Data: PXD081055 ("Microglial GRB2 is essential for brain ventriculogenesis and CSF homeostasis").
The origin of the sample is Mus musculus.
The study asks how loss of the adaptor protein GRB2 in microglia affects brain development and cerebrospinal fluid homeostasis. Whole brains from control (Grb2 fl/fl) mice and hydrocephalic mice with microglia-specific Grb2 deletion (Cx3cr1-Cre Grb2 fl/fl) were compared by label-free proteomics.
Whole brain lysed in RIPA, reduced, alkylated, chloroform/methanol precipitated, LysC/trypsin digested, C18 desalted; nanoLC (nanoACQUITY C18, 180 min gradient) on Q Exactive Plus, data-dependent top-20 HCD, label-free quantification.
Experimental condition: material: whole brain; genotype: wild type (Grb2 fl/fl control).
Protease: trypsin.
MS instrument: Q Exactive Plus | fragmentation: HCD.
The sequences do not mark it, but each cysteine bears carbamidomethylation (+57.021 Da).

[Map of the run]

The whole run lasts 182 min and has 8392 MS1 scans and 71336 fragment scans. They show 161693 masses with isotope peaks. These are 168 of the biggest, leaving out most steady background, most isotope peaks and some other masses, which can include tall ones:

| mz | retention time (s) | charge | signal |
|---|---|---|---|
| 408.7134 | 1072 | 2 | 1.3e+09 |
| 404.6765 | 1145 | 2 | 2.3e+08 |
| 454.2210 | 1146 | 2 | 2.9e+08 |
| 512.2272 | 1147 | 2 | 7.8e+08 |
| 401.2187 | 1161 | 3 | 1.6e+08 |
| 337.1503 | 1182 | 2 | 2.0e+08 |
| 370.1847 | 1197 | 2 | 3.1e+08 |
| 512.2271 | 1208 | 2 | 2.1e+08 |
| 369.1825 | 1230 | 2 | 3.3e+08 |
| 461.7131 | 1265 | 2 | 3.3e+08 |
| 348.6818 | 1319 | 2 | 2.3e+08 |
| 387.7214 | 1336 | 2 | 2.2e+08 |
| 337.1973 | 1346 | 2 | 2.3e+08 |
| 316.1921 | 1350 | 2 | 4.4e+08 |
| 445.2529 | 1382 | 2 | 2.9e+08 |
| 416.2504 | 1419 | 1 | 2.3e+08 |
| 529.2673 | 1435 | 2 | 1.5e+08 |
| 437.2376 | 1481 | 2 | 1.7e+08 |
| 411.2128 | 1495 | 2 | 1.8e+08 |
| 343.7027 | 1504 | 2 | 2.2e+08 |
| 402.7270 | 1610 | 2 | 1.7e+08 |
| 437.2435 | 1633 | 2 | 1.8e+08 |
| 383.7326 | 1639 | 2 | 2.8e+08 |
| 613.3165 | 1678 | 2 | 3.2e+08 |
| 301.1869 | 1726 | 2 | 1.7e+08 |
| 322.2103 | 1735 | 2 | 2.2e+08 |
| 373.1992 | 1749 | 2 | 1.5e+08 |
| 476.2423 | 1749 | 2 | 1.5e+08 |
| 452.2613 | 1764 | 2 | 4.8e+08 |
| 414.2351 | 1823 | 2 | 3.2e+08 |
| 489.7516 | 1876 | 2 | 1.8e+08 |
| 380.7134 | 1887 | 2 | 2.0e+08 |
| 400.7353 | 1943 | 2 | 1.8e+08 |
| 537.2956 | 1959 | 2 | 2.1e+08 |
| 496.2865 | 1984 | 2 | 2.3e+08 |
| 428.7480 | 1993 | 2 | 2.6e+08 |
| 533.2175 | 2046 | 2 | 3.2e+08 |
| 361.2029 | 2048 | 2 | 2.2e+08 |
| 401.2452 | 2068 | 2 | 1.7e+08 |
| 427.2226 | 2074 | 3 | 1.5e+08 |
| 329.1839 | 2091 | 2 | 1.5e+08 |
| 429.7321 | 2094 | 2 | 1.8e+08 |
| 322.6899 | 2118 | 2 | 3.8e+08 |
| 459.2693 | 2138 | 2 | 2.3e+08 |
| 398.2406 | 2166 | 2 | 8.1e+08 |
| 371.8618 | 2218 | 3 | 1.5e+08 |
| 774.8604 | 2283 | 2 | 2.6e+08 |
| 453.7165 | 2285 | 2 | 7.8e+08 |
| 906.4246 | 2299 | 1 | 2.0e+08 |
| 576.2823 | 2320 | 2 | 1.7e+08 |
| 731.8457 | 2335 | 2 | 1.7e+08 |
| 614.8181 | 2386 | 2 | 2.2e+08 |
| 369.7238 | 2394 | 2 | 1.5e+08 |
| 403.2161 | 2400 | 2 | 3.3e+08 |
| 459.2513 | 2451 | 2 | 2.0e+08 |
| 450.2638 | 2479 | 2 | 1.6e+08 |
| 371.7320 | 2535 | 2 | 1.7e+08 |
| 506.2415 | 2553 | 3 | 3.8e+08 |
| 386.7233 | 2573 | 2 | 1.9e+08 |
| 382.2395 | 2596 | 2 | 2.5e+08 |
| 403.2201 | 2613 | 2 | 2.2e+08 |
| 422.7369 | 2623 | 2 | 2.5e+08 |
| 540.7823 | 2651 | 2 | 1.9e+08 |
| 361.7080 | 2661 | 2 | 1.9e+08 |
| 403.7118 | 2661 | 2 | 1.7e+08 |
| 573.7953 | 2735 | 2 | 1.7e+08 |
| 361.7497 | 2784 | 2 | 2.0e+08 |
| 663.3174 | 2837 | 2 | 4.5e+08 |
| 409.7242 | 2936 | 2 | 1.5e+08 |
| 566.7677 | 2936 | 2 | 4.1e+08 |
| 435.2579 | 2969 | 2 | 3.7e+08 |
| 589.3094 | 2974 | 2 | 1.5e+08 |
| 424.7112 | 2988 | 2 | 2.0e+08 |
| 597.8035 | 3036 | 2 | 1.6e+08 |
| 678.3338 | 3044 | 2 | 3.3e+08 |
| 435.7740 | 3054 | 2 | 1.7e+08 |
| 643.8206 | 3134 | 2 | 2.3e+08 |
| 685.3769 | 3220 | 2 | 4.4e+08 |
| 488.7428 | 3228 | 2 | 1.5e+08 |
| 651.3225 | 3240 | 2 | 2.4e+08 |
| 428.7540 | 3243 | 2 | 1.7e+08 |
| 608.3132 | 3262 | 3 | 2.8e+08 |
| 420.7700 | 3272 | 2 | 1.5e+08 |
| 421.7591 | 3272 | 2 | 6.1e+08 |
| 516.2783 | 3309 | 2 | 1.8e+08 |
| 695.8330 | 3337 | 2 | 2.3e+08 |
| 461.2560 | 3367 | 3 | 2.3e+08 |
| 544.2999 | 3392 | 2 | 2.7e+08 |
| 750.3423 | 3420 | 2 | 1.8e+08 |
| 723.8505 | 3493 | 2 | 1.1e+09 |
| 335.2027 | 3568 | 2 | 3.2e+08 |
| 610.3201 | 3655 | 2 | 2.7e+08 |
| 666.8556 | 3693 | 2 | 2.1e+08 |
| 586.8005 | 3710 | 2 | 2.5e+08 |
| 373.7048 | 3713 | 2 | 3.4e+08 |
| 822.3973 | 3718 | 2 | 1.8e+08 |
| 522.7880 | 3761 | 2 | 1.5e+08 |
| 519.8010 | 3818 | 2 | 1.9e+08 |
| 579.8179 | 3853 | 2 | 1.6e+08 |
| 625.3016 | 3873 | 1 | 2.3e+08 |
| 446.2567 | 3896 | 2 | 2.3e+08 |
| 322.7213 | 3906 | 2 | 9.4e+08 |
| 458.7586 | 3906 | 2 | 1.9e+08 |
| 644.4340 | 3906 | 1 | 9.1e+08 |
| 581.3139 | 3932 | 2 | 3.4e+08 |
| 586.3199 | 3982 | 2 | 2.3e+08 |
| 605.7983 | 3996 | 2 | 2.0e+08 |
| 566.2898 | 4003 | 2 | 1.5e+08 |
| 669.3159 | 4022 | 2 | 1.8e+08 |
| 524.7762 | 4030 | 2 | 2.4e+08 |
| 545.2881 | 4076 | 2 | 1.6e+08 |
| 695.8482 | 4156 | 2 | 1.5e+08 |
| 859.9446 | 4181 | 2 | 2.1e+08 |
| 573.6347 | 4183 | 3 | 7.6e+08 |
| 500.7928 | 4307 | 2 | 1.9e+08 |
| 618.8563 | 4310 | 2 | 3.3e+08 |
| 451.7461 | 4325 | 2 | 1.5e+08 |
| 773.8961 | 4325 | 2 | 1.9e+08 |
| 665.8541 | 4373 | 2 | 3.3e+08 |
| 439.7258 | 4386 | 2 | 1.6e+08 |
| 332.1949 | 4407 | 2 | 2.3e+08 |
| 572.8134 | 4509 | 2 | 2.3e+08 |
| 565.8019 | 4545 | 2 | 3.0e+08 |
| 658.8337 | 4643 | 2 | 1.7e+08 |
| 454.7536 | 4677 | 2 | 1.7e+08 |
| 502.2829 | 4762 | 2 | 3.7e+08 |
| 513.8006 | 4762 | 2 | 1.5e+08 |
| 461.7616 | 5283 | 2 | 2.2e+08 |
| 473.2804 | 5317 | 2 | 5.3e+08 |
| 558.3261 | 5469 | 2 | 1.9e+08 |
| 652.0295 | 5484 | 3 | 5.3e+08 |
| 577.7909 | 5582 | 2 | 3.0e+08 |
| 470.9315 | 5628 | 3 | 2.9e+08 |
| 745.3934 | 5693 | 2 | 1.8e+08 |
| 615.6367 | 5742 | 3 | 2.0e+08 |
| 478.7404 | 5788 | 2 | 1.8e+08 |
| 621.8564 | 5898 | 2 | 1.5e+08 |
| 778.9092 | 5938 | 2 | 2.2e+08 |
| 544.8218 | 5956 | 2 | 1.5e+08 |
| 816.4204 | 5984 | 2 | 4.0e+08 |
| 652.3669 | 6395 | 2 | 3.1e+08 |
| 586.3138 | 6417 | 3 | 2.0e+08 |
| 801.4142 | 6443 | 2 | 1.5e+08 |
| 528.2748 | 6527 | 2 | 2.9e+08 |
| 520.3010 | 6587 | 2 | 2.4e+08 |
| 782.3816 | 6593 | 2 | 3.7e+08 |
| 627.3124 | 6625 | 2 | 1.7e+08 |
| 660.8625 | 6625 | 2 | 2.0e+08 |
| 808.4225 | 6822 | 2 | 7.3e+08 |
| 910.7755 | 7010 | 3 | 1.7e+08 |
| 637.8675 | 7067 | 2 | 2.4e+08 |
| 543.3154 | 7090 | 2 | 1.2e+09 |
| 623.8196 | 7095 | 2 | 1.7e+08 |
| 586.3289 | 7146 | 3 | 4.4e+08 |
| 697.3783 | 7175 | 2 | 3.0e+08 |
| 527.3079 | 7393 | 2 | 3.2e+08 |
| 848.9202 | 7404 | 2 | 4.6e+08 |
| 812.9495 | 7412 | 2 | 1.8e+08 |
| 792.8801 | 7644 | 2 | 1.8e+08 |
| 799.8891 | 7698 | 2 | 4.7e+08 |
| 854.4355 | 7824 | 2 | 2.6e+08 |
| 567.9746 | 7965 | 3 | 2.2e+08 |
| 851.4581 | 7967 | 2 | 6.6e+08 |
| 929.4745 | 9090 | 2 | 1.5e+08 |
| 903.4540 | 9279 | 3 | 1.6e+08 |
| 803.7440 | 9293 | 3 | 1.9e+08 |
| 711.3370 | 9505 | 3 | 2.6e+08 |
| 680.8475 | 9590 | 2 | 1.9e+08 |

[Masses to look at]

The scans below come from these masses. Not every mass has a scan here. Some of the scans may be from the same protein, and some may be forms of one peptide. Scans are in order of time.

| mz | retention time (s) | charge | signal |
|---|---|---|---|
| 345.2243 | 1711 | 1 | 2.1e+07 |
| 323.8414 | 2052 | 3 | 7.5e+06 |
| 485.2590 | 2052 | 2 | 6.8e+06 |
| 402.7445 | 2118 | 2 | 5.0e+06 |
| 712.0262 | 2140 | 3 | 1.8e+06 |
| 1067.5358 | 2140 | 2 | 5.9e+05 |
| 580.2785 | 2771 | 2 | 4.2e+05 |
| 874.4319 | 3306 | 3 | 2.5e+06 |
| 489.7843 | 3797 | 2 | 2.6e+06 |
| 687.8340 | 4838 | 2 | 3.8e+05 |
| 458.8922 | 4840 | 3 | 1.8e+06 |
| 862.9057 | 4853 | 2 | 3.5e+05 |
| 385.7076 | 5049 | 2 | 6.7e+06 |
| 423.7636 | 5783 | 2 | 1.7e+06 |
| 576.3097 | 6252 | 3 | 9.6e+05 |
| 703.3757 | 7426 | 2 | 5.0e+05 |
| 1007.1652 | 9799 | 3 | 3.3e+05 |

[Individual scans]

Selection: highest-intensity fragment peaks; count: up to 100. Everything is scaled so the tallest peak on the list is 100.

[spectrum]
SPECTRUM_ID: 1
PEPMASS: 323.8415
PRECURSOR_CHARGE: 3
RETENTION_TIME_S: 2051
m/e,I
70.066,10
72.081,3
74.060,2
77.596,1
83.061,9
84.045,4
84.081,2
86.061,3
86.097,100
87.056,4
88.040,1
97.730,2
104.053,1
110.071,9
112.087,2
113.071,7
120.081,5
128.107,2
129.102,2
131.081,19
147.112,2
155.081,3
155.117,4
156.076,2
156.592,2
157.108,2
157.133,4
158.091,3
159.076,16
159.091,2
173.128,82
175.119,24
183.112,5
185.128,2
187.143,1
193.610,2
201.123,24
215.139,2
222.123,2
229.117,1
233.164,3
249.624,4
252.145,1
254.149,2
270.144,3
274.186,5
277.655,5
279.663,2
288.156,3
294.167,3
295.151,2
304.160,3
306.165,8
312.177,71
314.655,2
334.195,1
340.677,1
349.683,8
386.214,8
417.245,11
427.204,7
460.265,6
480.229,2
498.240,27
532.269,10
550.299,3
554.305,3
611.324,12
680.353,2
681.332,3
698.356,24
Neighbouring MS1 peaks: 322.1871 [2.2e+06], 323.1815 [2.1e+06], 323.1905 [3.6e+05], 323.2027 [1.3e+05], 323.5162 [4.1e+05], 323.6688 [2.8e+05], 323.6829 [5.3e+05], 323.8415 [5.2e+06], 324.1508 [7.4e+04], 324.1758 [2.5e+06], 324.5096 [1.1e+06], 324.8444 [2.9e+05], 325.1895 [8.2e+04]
Fragment annotation:
  175.12 y1 +R
  312.18 y2 +H
  156.59 y2²⁺
  427.20 y3 +D
  498.24 y4 +A
  249.62 y4²⁺
  611.32 y5 +L
  306.17 y5²⁺
  698.36 y6 +S
  349.68 y6²⁺
  159.08 b2 +AS
  157.11 y1-H2O
  158.09 y1-NH3
  294.17 y2-H2O
  295.15 y2-NH3
  480.23 y4-H2O
  681.33 y6-NH3
  340.68 y6-H2O²⁺
  254.15 b3-H2O
  131.08 a2
  157.13 internal LA-CO
  173.13 internal SL-CO
  183.11 internal SL-H2O
  185.13 internal LA
  201.12 internal SL
  270.14 internal SLS-H2O
  288.16 internal SLS
  86.10 imm(L/I)
  88.04 imm(D)
  110.07 imm(H)
  112.09 imm(R-NH3)
Peptide: ASLSLADHR
Conf.: almost certain, 99%
Alternatives: n/a
Source protein: Nck-associated protein 1 (Nckap1, P28660)

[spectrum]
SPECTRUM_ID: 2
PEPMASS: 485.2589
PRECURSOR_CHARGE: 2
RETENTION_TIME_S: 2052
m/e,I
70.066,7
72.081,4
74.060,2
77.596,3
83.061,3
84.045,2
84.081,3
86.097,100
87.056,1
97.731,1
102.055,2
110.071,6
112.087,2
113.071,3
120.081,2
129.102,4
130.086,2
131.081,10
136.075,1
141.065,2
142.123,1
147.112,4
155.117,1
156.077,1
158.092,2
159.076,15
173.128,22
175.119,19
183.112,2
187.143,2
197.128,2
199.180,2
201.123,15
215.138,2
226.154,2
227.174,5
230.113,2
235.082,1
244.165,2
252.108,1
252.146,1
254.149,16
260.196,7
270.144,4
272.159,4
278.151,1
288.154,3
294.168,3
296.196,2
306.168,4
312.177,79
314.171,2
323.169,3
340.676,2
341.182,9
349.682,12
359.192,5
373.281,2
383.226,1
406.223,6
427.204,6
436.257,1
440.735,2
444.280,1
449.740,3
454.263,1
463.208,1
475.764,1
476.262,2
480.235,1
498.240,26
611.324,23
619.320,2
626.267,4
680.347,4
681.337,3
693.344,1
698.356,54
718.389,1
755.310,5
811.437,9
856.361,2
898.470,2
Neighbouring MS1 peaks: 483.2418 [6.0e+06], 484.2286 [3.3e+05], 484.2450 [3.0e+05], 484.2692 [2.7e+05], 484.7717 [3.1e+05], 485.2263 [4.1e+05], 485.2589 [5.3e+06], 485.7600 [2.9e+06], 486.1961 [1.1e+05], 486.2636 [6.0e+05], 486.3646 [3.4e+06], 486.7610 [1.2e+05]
The same neutral mass as scan 1, in a different charge state and at about the same time. Shared peaks include that scan's y1, y2, y3, y4, y5, y5²⁺, y6 and y6²⁺.
Fragment annotation:
  175.12 y1 +R
  312.18 y2 +H
  427.20 y3 +D
  498.24 y4 +A
  611.32 y5 +L
  306.17 y5²⁺
  698.36 y6 +S
  349.68 y6²⁺
  811.44 y7 +L
  406.22 y7²⁺
  898.47 y8 +S
  449.74 y8²⁺
  159.08 b2 +AS
  272.16 b3 +L
  359.19 b4 +S
  158.09 y1-NH3
  294.17 y2-H2O
  680.35 y6-H2O
  340.68 y6-H2O²⁺
  440.74 y8-H2O²⁺
  141.07 b2-H2O
  254.15 b3-H2O
  341.18 b4-H2O
  454.26 b5-H2O
  131.08 a2
  244.17 a3
  173.13 internal SL-CO
  183.11 internal SL-H2O
  201.12 internal SL
  270.14 internal SLS-H2O
  288.15 internal SLS
  86.10 imm(L/I)
  110.07 imm(H)
  112.09 imm(R-NH3)
Peptide: ASLSLADHR
Conf.: almost certain, 99%
Alternatives: n/a
Source protein: Nck-associated protein 1 (Nckap1, P28660)

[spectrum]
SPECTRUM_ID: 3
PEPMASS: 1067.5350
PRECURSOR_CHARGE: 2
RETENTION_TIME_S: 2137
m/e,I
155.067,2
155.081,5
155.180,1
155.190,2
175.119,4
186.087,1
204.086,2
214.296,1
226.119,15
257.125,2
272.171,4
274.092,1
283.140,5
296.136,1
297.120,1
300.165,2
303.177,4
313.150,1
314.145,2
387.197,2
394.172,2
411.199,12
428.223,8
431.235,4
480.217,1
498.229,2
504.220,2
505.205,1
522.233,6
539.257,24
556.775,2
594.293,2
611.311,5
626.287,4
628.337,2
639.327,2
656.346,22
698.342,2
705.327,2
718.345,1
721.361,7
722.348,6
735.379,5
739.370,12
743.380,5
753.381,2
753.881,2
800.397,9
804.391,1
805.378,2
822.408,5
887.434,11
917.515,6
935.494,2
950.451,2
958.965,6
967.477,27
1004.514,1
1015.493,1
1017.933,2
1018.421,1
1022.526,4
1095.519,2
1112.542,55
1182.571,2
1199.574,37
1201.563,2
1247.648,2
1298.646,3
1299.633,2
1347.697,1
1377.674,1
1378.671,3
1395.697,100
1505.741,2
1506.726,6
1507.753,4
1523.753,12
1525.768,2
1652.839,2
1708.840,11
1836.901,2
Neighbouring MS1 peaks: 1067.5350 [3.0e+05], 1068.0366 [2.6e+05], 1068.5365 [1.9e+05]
Fragment annotation:
  175.12 y1 +R
  303.18 y2 +Q
  431.24 y3 +Q
  656.35 y5 +PQ
  743.38 y6 +S
  800.40 y7 +G
  887.43 y8 +S
  1015.49 y9 +Q
  1112.54 y10 +P
  556.78 y10²⁺
  1199.57 y11 +S
  1298.65 y12 +V
  1395.70 y13 +P
  1523.75 y14 +Q
  1708.84 y16 +GQ
  1836.90 y17 +Q
  967.48 y18²⁺ +P
  611.31 b6
  739.37 b7 +Q
  935.49 b9 +PV
  1022.53 b10 +S
  1247.65 b12 +PQ
  639.33 y5-NH3
  1095.52 y10-NH3
  1377.67 y13-H2O
  1378.67 y13-NH3
  1505.74 y14-H2O
  1506.73 y14-NH3
  753.38 y14-H2O²⁺
  958.97 y18-NH3²⁺
  594.29 b6-NH3
  721.36 b7-H2O
  722.35 b7-NH3
  1004.51 b10-H2O
  186.09 internal QG
  226.12 internal PQ
  257.13 internal QQ
  283.14 internal PQG
  313.15 internal SPQ
  314.15 internal QGQ
  411.20 internal PQGQ
  539.26 internal PQGQQ
  753.88 y14-H2O²⁺ 13C
Peptide: LSPQGQQPVSPQSGSPQQQR
Conf.: almost certain, 99%
Alternatives: n/a
Source protein: Synapsin-3 (Syn3, Q8JZP2)

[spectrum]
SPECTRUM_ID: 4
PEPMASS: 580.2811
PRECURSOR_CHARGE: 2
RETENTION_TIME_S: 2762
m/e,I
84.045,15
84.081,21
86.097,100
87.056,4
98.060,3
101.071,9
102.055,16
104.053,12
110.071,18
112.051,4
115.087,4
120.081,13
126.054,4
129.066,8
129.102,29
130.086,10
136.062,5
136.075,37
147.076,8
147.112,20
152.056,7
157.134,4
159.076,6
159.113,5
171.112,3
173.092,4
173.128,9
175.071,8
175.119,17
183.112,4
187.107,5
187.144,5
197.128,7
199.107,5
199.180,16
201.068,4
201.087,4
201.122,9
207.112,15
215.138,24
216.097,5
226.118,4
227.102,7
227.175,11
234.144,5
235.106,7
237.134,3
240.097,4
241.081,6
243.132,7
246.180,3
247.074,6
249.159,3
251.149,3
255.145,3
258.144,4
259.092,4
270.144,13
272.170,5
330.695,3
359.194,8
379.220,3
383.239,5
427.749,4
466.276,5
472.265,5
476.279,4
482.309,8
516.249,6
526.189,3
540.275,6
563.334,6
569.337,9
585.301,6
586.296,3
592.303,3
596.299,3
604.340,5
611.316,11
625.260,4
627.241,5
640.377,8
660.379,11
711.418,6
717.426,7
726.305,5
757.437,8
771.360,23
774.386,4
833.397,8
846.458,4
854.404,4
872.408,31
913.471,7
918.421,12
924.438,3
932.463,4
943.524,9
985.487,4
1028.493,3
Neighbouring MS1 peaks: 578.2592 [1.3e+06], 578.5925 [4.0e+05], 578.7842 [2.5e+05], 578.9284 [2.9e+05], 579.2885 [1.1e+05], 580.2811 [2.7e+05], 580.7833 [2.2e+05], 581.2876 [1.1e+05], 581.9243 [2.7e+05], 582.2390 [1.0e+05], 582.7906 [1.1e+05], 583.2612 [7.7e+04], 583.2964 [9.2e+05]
Fragment annotation:
  147.11 y1 +K
  246.18 y2 +V
  383.24 y3 +H
  585.30 y5 +SD
  771.36 y7 +GE
  872.41 y8 +T
  985.49 y9 +L
  175.07 b2 +SS
  129.10 y1-H2O
  130.09 y1-NH3
  854.40 y8-H2O
  270.14 b3-H2O
  147.08 a2
  359.19 internal SLTG
  84.05 imm(E-H2O)
  84.08 imm(K-NH3)
  86.10 imm(L/I)
  102.06 imm(E)
  110.07 imm(H)
Peptide: SSLTGESDHVK
Conf.: almost certain, 99%
Alternatives: n/a
Source protein: Plasma membrane calcium-transporting ATPase 1 (Atp2b1, G5E829) (or a close relative)

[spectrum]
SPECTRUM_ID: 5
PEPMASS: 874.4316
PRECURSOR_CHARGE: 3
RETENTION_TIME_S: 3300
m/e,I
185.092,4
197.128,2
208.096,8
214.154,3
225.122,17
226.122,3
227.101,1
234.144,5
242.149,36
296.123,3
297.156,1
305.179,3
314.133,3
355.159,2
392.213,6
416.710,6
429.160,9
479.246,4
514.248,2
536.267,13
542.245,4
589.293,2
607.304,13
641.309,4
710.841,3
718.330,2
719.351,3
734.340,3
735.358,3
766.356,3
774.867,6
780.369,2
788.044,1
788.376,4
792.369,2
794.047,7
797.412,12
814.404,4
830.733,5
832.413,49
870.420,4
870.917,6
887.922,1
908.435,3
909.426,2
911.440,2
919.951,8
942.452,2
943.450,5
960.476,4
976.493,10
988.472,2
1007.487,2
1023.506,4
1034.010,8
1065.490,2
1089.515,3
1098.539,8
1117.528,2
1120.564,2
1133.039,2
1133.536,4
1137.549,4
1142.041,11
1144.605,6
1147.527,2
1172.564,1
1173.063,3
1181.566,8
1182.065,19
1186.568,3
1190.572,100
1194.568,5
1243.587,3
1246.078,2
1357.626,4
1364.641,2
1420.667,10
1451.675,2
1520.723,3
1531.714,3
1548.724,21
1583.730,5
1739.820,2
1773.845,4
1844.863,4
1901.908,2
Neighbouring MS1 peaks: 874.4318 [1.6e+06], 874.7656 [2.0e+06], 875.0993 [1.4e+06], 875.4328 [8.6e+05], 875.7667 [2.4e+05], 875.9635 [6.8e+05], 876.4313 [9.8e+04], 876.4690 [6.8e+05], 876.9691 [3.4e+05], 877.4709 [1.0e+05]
Fragment annotation:
  234.14 y2 +SK
  305.18 y3 +A
  392.21 y4 +S
  479.25 y5 +S
  536.27 y6 +G
  607.30 y7 +A
  735.36 y8 +Q
  832.41 y9 +P
  416.71 y9²⁺
  960.48 y10 +Q
  1089.52 y11 +E
  1186.57 y12 +P
  1243.59 y13 +G
  1357.63 y14 +N
  1583.73 y16 +PE
  792.37 y16²⁺
  1739.82 y17 +R
  870.42 y17²⁺
  919.95 y18²⁺ +V
  976.49 y19²⁺ +I
  1034.01 y20²⁺ +D
  1098.54 y21²⁺ +E
  1142.04 y22²⁺ +S
  1190.57 y23²⁺ +P
  794.05 y23³⁺
  242.15 b2 +IQ
  1194.57 b23²⁺
  589.29 y7-H2O
  718.33 y8-NH3
  814.40 y9-H2O
  942.45 y10-H2O
  943.45 y10-NH3
  911.44 y18-NH3²⁺
  1133.04 y22-H2O²⁺
  1133.54 y22-NH3²⁺
  1181.57 y23-H2O²⁺
  1182.07 y23-NH3²⁺
  1246.08 y24-NH3²⁺
  225.12 b2-NH3
  766.36 b7-NH3
  214.15 a2
  185.09 internal PS
  227.10 internal PE
  296.12 internal PSE-H2O
  297.16 internal PQA
  314.13 internal PSE
  355.16 internal PEQ
  429.16 internal PSED
  542.25 internal PSEDI
  641.31 internal PSEDIV
  870.92 y17²⁺ 13C
Peptide: IQPSEDIVRPENGPEQPQAGSSASK
Conf.: almost certain, 99%
Alternatives: n/a
Source protein: Sodium- and chloride-dependent GABA transporter 1 (Slc6a1, P31648)

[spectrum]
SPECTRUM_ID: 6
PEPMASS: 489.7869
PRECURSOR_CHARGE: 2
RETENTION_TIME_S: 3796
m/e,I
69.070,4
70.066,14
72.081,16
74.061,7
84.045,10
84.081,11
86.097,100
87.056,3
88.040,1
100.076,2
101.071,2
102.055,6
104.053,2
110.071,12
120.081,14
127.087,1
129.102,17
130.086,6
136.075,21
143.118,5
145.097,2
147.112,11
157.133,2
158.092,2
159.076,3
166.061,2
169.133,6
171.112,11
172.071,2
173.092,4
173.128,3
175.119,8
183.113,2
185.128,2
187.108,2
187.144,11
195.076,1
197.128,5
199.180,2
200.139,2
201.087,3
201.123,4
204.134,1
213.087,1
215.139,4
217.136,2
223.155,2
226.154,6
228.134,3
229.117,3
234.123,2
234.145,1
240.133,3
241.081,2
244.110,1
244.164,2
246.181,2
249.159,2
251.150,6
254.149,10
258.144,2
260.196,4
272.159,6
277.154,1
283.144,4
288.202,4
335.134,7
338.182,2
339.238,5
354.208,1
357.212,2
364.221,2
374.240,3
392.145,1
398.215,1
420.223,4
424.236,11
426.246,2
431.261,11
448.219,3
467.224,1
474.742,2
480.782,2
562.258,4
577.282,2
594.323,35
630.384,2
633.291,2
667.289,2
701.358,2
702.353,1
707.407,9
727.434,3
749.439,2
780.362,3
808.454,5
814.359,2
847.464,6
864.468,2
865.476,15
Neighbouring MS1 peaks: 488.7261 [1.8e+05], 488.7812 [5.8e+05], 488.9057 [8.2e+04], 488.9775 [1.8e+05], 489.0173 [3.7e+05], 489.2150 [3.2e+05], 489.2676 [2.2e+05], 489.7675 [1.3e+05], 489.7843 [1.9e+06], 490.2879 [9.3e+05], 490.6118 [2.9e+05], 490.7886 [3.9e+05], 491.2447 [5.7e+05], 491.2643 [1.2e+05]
Fragment annotation:
  147.11 y1 +K
  260.20 y2 +L
  374.24 y3 +N
  431.26 y4 +G
  594.32 y5 +Y
  707.41 y6 +I
  354.21 y6²⁺
  808.45 y7 +T
  865.48 y8 +G
  171.11 b2 +IG
  272.16 b3 +T
  129.10 y1-H2O
  130.09 y1-NH3
  357.21 y3-NH3
  847.46 y8-H2O
  424.24 y8-H2O²⁺
  254.15 b3-H2O
  701.36 b7-H2O
  143.12 a2
  244.16 a3
  480.78 parent-H2O²⁺
  159.08 internal GT
  172.07 internal GN
  187.14 internal TI-CO
  197.13 internal TI-H2O
  200.14 internal NL-CO
  215.14 internal TI
  228.13 internal NL
  249.16 internal IY-CO
  277.15 internal IY
  335.13 internal YGN
  448.22 internal IYGN
  74.06 imm(T)
  84.08 imm(K-NH3)
  86.10 imm(L/I)
  87.06 imm(N)
  136.08 imm(Y)
Peptide: IGTIYGNLK
Conf.: almost certain, 99%
Alternatives: n/a
Source protein: Alanine--tRNA ligase, cytoplasmic (Aars1, Q8BGQ7)

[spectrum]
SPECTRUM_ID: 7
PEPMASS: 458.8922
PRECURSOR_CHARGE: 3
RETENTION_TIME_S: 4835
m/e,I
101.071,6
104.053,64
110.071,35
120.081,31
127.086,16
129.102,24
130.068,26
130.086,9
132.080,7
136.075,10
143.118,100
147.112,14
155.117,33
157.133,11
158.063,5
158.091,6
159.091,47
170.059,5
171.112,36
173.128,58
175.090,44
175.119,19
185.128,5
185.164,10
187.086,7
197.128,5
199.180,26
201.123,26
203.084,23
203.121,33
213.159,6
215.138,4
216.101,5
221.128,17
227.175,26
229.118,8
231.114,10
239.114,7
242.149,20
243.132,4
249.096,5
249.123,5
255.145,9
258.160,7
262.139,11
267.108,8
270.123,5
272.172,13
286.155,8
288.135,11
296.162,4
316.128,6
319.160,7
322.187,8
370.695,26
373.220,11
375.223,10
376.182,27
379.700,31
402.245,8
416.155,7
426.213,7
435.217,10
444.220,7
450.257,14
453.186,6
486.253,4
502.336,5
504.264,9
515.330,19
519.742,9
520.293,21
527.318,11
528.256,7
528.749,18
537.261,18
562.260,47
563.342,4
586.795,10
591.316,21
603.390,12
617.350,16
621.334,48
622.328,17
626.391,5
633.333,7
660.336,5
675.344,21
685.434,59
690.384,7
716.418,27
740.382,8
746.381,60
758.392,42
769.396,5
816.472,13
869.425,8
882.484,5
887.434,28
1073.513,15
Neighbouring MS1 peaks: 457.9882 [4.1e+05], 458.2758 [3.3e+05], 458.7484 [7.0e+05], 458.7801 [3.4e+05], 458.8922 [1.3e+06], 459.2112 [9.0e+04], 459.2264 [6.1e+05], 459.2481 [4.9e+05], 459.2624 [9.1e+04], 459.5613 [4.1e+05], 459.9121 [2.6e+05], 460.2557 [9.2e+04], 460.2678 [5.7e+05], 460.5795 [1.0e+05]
Fragment annotation:
  175.12 y1 +R
  272.17 y2 +P
  373.22 y3 +T
  621.33 y5 +TF
  758.39 y6 +H
  379.70 y6²⁺
  887.43 y7 +E
  444.22 y7²⁺
  1073.51 y8 +W
  537.26 y8²⁺
  586.80 y9²⁺ +V
  203.08 b2 +MA
  158.09 y1-NH3
  255.15 y2-NH3
  740.38 y6-H2O
  370.70 y6-H2O²⁺
  869.43 y7-H2O
  435.22 y7-H2O²⁺
  528.26 y8-H2O²⁺
  528.75 y8-NH3²⁺
  175.09 a2
  453.19 internal WEH
  104.05 imm(M)
  110.07 imm(H)
  120.08 imm(F)
  159.09 imm(W)
Peptide: MAVWEHTFTPR
Conf.: almost certain, 99%
Alternatives: n/a
Source protein: Nck-associated protein 1 (Nckap1, P28660)

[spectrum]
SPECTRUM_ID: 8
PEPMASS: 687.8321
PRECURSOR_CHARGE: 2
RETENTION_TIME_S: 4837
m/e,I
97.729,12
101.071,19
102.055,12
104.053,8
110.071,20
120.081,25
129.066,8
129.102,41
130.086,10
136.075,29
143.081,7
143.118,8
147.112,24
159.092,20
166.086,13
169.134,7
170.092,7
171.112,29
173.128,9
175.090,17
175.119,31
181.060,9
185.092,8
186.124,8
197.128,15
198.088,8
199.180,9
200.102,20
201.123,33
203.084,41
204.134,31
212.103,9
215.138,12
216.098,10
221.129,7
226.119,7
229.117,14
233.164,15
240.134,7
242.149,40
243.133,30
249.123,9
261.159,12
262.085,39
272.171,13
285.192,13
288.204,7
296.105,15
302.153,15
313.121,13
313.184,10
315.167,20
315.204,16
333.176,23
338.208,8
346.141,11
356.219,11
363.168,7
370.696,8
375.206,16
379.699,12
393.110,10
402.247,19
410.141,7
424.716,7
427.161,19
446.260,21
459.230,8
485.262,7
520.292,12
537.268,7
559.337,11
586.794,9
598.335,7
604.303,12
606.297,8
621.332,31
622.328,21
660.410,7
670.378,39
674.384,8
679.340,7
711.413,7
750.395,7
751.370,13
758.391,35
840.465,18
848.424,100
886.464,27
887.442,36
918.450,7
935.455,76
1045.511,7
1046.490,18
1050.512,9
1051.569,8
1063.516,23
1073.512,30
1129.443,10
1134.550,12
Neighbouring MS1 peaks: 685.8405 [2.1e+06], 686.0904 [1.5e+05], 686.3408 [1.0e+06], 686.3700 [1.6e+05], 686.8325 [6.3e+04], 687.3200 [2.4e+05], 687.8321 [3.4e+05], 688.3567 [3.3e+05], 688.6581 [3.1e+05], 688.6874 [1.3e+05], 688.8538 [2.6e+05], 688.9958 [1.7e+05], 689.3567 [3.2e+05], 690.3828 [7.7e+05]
Same neutral mass as scan 7, at another charge and at about the same time. Recurring here: scan 7's y1, y2, y5, y6, y6²⁺, y7, y8 and y9²⁺.
Fragment annotation:
  175.12 y1 +R
  272.17 y2 +P
  520.29 y4 +FT
  621.33 y5 +T
  758.39 y6 +H
  379.70 y6²⁺
  887.44 y7 +E
  1073.51 y8 +W
  586.79 y9²⁺ +V
  203.08 b2 +MA
  302.15 b3 +V
  604.30 y5-NH3
  370.70 y6-H2O²⁺
  175.09 a2
  102.06 imm(E)
  104.05 imm(M)
  110.07 imm(H)
  120.08 imm(F)
  159.09 imm(W)
Peptide: MAVWEHTFTPR
Conf.: almost certain, 99%
Alternatives: n/a
Source protein: Nck-associated protein 1 (Nckap1, P28660)

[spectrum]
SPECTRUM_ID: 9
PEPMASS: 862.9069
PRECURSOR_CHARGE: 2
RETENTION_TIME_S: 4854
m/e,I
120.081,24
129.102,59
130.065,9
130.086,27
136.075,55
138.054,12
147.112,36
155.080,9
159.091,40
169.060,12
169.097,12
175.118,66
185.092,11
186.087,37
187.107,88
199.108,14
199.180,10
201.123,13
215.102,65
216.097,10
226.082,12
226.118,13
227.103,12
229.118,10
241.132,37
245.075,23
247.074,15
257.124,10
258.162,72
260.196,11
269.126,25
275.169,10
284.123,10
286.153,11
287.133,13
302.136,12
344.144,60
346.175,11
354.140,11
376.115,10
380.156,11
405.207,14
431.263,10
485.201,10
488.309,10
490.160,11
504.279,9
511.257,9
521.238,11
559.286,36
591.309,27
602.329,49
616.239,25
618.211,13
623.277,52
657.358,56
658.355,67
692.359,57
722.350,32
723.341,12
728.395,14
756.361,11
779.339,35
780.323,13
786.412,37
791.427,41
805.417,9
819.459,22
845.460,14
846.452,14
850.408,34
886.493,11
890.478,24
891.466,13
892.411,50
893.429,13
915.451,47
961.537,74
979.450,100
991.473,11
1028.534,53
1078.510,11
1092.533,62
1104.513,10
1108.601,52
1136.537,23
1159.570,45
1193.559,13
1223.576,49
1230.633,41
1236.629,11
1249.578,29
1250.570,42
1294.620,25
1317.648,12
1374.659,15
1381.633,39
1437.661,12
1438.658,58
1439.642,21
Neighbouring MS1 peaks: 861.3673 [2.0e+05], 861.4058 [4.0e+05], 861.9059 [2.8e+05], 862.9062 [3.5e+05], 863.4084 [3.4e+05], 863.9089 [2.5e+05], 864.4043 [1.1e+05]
Fragment annotation:
  175.12 y1 +R
  405.21 y3 +TE
  623.28 y5 +AM[Oxidation]
  722.35 y6 +V
  850.41 y7 +Q
  979.45 y8 +E
  1092.53 y9 +L
  1223.58 y10 +M
  1294.62 y11 +A
  1381.63 y12 +S
  1438.66 y13 +G
  186.09 b2 +AN
  287.13 b3 +T
  286.15 y2-H2O
  559.29 y5-CH4SO
  658.36 y6-CH4SO
  786.41 y7-CH4SO
  915.45 y8-CH4SO
  1028.53 y9-CH4SO
  1159.57 y10-CH4SO
  1317.65 y12-CH4SO
  1374.66 y13-CH4SO
  169.06 b2-NH3
  269.13 b3-H2O
  485.20 b6-NH3
  616.24 b7-NH3
  216.10 internal GSA
Peptide: ANTGSAMLEQVAM[Oxidation]TER
Conf.: highly likely, 90%
Alternatives: n/a
Source protein: Synapsin-3 (Syn3, Q8JZP2)

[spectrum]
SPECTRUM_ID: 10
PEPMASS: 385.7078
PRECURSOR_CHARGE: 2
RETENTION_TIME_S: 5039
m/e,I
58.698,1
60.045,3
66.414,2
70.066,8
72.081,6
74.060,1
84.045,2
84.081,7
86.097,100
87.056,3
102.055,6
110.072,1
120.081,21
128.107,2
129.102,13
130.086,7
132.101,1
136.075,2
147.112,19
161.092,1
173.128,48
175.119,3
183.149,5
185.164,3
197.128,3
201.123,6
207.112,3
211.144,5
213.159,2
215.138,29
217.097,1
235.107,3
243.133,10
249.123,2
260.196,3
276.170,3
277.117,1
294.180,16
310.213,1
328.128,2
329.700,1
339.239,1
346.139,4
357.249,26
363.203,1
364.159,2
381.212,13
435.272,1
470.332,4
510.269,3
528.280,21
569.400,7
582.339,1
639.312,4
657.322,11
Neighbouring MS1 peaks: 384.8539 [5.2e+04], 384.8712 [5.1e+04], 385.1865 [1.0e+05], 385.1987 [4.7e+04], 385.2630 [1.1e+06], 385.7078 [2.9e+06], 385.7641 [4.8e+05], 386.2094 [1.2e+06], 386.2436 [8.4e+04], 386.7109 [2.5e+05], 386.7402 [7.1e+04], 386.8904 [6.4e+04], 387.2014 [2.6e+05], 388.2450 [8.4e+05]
Fragment annotation: none made
Peptide: unassigned

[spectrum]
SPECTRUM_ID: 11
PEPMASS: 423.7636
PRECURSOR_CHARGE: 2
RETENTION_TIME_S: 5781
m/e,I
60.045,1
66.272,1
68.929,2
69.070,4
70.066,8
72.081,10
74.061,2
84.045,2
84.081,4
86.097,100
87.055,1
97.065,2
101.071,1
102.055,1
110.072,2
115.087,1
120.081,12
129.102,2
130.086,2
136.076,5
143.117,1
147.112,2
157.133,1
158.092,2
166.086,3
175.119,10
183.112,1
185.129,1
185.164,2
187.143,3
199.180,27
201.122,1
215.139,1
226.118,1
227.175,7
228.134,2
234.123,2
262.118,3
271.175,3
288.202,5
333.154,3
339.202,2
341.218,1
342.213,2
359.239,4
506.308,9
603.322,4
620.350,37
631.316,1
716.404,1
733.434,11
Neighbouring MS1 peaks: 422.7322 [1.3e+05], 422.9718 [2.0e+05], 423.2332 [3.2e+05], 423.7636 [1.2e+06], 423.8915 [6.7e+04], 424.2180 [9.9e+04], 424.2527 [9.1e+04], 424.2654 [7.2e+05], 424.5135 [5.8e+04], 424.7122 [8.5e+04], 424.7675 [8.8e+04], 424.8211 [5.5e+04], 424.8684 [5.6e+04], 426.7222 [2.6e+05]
Fragment annotation:
  175.12 y1 +R
  288.20 y2 +L
  359.24 y3 +A
  506.31 y4 +F
  620.35 y5 +N
  733.43 y6 +L
  227.18 b2 +IL
  341.22 b3 +N
  158.09 y1-NH3
  271.18 y2-NH3
  342.21 y3-NH3
  603.32 y5-NH3
  716.40 y6-NH3
  199.18 a2
  157.13 internal AL-CO
  185.13 internal AL
  228.13 internal LN
  234.12 internal NF-CO
  262.12 internal NF
  333.15 internal NFA
  86.10 imm(L/I)
  87.06 imm(N)
  120.08 imm(F)
Peptide: ILNFALR
Conf.: almost certain, 99%
Alternatives: n/a
Source protein: Alanine--tRNA ligase, cytoplasmic (Aars1, Q8BGQ7)

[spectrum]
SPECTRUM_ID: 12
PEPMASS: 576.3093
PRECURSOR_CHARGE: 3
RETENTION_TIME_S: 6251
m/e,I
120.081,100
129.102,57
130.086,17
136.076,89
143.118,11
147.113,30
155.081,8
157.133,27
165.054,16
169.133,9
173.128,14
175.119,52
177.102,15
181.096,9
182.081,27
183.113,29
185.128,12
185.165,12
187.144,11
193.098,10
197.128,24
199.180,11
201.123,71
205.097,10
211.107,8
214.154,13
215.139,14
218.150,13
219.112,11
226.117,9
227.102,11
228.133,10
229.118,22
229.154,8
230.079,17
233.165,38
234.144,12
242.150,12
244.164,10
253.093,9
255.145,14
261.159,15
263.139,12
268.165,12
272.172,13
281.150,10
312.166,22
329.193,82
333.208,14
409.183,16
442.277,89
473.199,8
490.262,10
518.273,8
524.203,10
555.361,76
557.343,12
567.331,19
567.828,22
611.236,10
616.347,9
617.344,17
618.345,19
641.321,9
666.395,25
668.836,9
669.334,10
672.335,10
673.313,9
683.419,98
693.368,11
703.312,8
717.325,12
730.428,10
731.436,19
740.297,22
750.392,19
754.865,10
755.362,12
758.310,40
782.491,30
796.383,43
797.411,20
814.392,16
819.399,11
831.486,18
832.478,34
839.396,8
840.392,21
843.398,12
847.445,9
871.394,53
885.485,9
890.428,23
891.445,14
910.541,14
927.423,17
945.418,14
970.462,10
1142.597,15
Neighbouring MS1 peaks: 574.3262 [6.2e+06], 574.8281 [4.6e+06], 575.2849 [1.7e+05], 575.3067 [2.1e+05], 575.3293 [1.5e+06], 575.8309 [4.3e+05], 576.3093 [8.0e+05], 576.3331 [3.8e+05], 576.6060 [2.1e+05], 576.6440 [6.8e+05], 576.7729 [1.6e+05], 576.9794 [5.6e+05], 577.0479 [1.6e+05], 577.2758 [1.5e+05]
Fragment annotation:
  175.12 y1 +R
  272.17 y2 +P
  329.19 y3 +G
  442.28 y4 +L
  555.36 y5 +L
  683.42 y6 +Q
  782.49 y7 +V
  1142.60 y10 +NDM
  693.37 y12²⁺ +DK
  229.12 b2 +EV
  814.39 b7
  255.15 y2-NH3
  312.17 y3-NH3
  666.40 y6-NH3
  211.11 b2-H2O
  796.38 b7-H2O
  927.42 b8-H2O
  201.12 a2
  268.17 internal LGP
  473.20 internal DKND
Peptide: EVLDKNDMVQLLGPR
Conf.: almost certain, 99%
Alternatives: n/a
Source protein: Mitochondrial inner membrane m-AAA protease component AFG3L2 (Afg3l2, Q8JZQ2)

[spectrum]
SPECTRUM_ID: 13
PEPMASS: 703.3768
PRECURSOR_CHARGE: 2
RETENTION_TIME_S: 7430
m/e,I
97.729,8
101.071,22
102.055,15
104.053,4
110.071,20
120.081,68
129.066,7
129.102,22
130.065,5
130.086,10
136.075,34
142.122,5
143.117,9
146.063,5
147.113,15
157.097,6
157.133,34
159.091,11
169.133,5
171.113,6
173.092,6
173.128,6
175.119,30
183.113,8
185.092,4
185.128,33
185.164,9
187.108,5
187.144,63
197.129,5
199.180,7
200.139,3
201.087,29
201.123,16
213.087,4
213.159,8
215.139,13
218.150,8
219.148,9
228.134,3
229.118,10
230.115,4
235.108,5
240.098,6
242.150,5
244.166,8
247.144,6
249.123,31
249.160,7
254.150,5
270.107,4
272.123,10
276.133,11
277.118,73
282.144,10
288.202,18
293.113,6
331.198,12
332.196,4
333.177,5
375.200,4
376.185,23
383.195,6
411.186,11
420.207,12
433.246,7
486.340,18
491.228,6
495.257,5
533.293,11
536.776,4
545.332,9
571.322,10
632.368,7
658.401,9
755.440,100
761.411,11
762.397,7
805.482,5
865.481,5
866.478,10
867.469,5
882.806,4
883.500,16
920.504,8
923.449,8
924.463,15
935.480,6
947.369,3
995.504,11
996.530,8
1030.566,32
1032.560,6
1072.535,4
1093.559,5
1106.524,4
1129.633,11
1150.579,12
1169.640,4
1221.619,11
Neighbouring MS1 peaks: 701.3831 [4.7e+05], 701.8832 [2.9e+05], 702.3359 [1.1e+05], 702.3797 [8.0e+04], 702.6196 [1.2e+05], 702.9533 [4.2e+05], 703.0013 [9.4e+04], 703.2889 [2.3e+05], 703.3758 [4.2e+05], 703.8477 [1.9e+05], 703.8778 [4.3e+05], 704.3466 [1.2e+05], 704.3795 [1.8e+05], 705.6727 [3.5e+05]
Fragment annotation:
  175.12 y1 +R
  486.34 y4 +LVV
  755.44 y7 +PGD
  883.50 y8 +Q
  1030.57 y9 +F
  1129.63 y10 +V
  277.12 b2 +FE
  376.19 b3 +V
  865.48 y8-H2O
  866.48 y8-NH3
  433.25 y8-H2O²⁺
  249.12 a2
  270.11 internal PGD
  375.20 internal VFQ
  383.20 internal PGDL
  101.07 imm(Q)
  102.06 imm(E)
  120.08 imm(F)
Peptide: FEVFQPGDLVVR
Conf.: almost certain, 99%
Alternatives: n/a
Source protein: Potassium/sodium hyperpolarization-activated cyclic nucleotide-gated channel 3 (Hcn3, O88705)

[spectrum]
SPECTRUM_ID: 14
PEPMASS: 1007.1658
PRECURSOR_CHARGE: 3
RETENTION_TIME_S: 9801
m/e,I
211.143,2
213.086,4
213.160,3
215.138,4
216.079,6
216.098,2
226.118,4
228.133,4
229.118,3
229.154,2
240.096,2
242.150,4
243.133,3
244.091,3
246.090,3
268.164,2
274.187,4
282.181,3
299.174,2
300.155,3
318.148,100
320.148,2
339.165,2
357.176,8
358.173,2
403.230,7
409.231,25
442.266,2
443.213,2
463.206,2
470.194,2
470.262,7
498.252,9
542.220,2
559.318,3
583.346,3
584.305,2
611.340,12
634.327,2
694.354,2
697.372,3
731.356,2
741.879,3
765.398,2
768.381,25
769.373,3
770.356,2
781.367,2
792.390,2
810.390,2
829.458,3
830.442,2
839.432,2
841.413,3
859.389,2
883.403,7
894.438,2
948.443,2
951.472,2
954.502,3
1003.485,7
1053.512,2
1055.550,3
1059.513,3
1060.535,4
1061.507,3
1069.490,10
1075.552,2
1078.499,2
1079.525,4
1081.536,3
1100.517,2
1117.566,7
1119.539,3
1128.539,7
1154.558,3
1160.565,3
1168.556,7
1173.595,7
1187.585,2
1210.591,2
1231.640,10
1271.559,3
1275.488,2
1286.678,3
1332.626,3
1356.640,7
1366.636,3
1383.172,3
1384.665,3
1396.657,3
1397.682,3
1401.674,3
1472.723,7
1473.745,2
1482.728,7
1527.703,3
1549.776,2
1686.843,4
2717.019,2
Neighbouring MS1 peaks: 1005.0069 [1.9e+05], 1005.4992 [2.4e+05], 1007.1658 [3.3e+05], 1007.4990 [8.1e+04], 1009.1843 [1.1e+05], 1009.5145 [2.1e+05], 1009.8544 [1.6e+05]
Fragment annotation:
  409.23 y3 +PHR
  768.38 y6 +PFD
  883.40 y7 +D
  1069.49 y8 +W
  1168.56 y9 +V
  1396.66 y11 +DL
  1527.70 y12 +M
  211.14 b2 +LP
  498.25 b5 +DTA
  611.34 b6 +L
  470.26 a5
  583.35 a6
  282.18 internal ALP
Peptide: LPDTALPTLQNGTAVMDLVWDPFDPHR
Conf.: highly likely, 90%
Alternatives: n/a
Source protein: Coronin-7 (Coro7, Q9D2V7)

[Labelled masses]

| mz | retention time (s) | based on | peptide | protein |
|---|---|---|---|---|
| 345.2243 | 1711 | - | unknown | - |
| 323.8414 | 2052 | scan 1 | ASLSLADHR | Nckap1 |
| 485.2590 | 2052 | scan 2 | ASLSLADHR | Nckap1 |
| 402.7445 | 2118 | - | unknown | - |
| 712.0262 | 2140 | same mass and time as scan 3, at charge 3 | LSPQGQQPVSPQSGSPQQQR | Syn3 |
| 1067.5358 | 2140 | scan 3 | LSPQGQQPVSPQSGSPQQQR | Syn3 |
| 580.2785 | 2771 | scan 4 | SSLTGESDHVK | Atp2b1 (or a close relative) |
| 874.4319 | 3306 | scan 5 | IQPSEDIVRPENGPEQPQAGSSASK | Slc6a1 |
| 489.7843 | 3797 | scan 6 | IGTIYGNLK | Aars1 |
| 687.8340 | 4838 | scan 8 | MAVWEHTFTPR | Nckap1 |
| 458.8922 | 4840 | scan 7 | MAVWEHTFTPR | Nckap1 |
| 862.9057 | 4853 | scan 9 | ANTGSAMLEQVAM[Oxidation]TER | Syn3 |
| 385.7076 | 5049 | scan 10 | unknown | - |
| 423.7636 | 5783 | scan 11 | ILNFALR | Aars1 |
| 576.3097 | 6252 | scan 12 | EVLDKNDMVQLLGPR | Afg3l2 |
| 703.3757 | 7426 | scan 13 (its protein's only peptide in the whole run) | FEVFQPGDLVVR | Hcn3 (rests on one peptide) |
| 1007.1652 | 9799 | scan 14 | LPDTALPTLQNGTAVMDLVWDPFDPHR | Coro7 |

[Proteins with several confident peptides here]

- Scans 1, 2, 7 and 8: 2 peptides of Nck-associated protein 1 (Nckap1, P28660). These scans cover residues 502-510 and 695-705 of its 1128 residues.
- Scans 3 and 9: 2 peptides of Synapsin-3 (Syn3, Q8JZP2). These scans cover residues 315-330 and 460-479 of its 579 residues.
- Scans 6 and 11: 2 peptides of Alanine--tRNA ligase, cytoplasmic (Aars1, Q8BGQ7). These scans cover residues 576-584 and 610-616 of its 968 residues.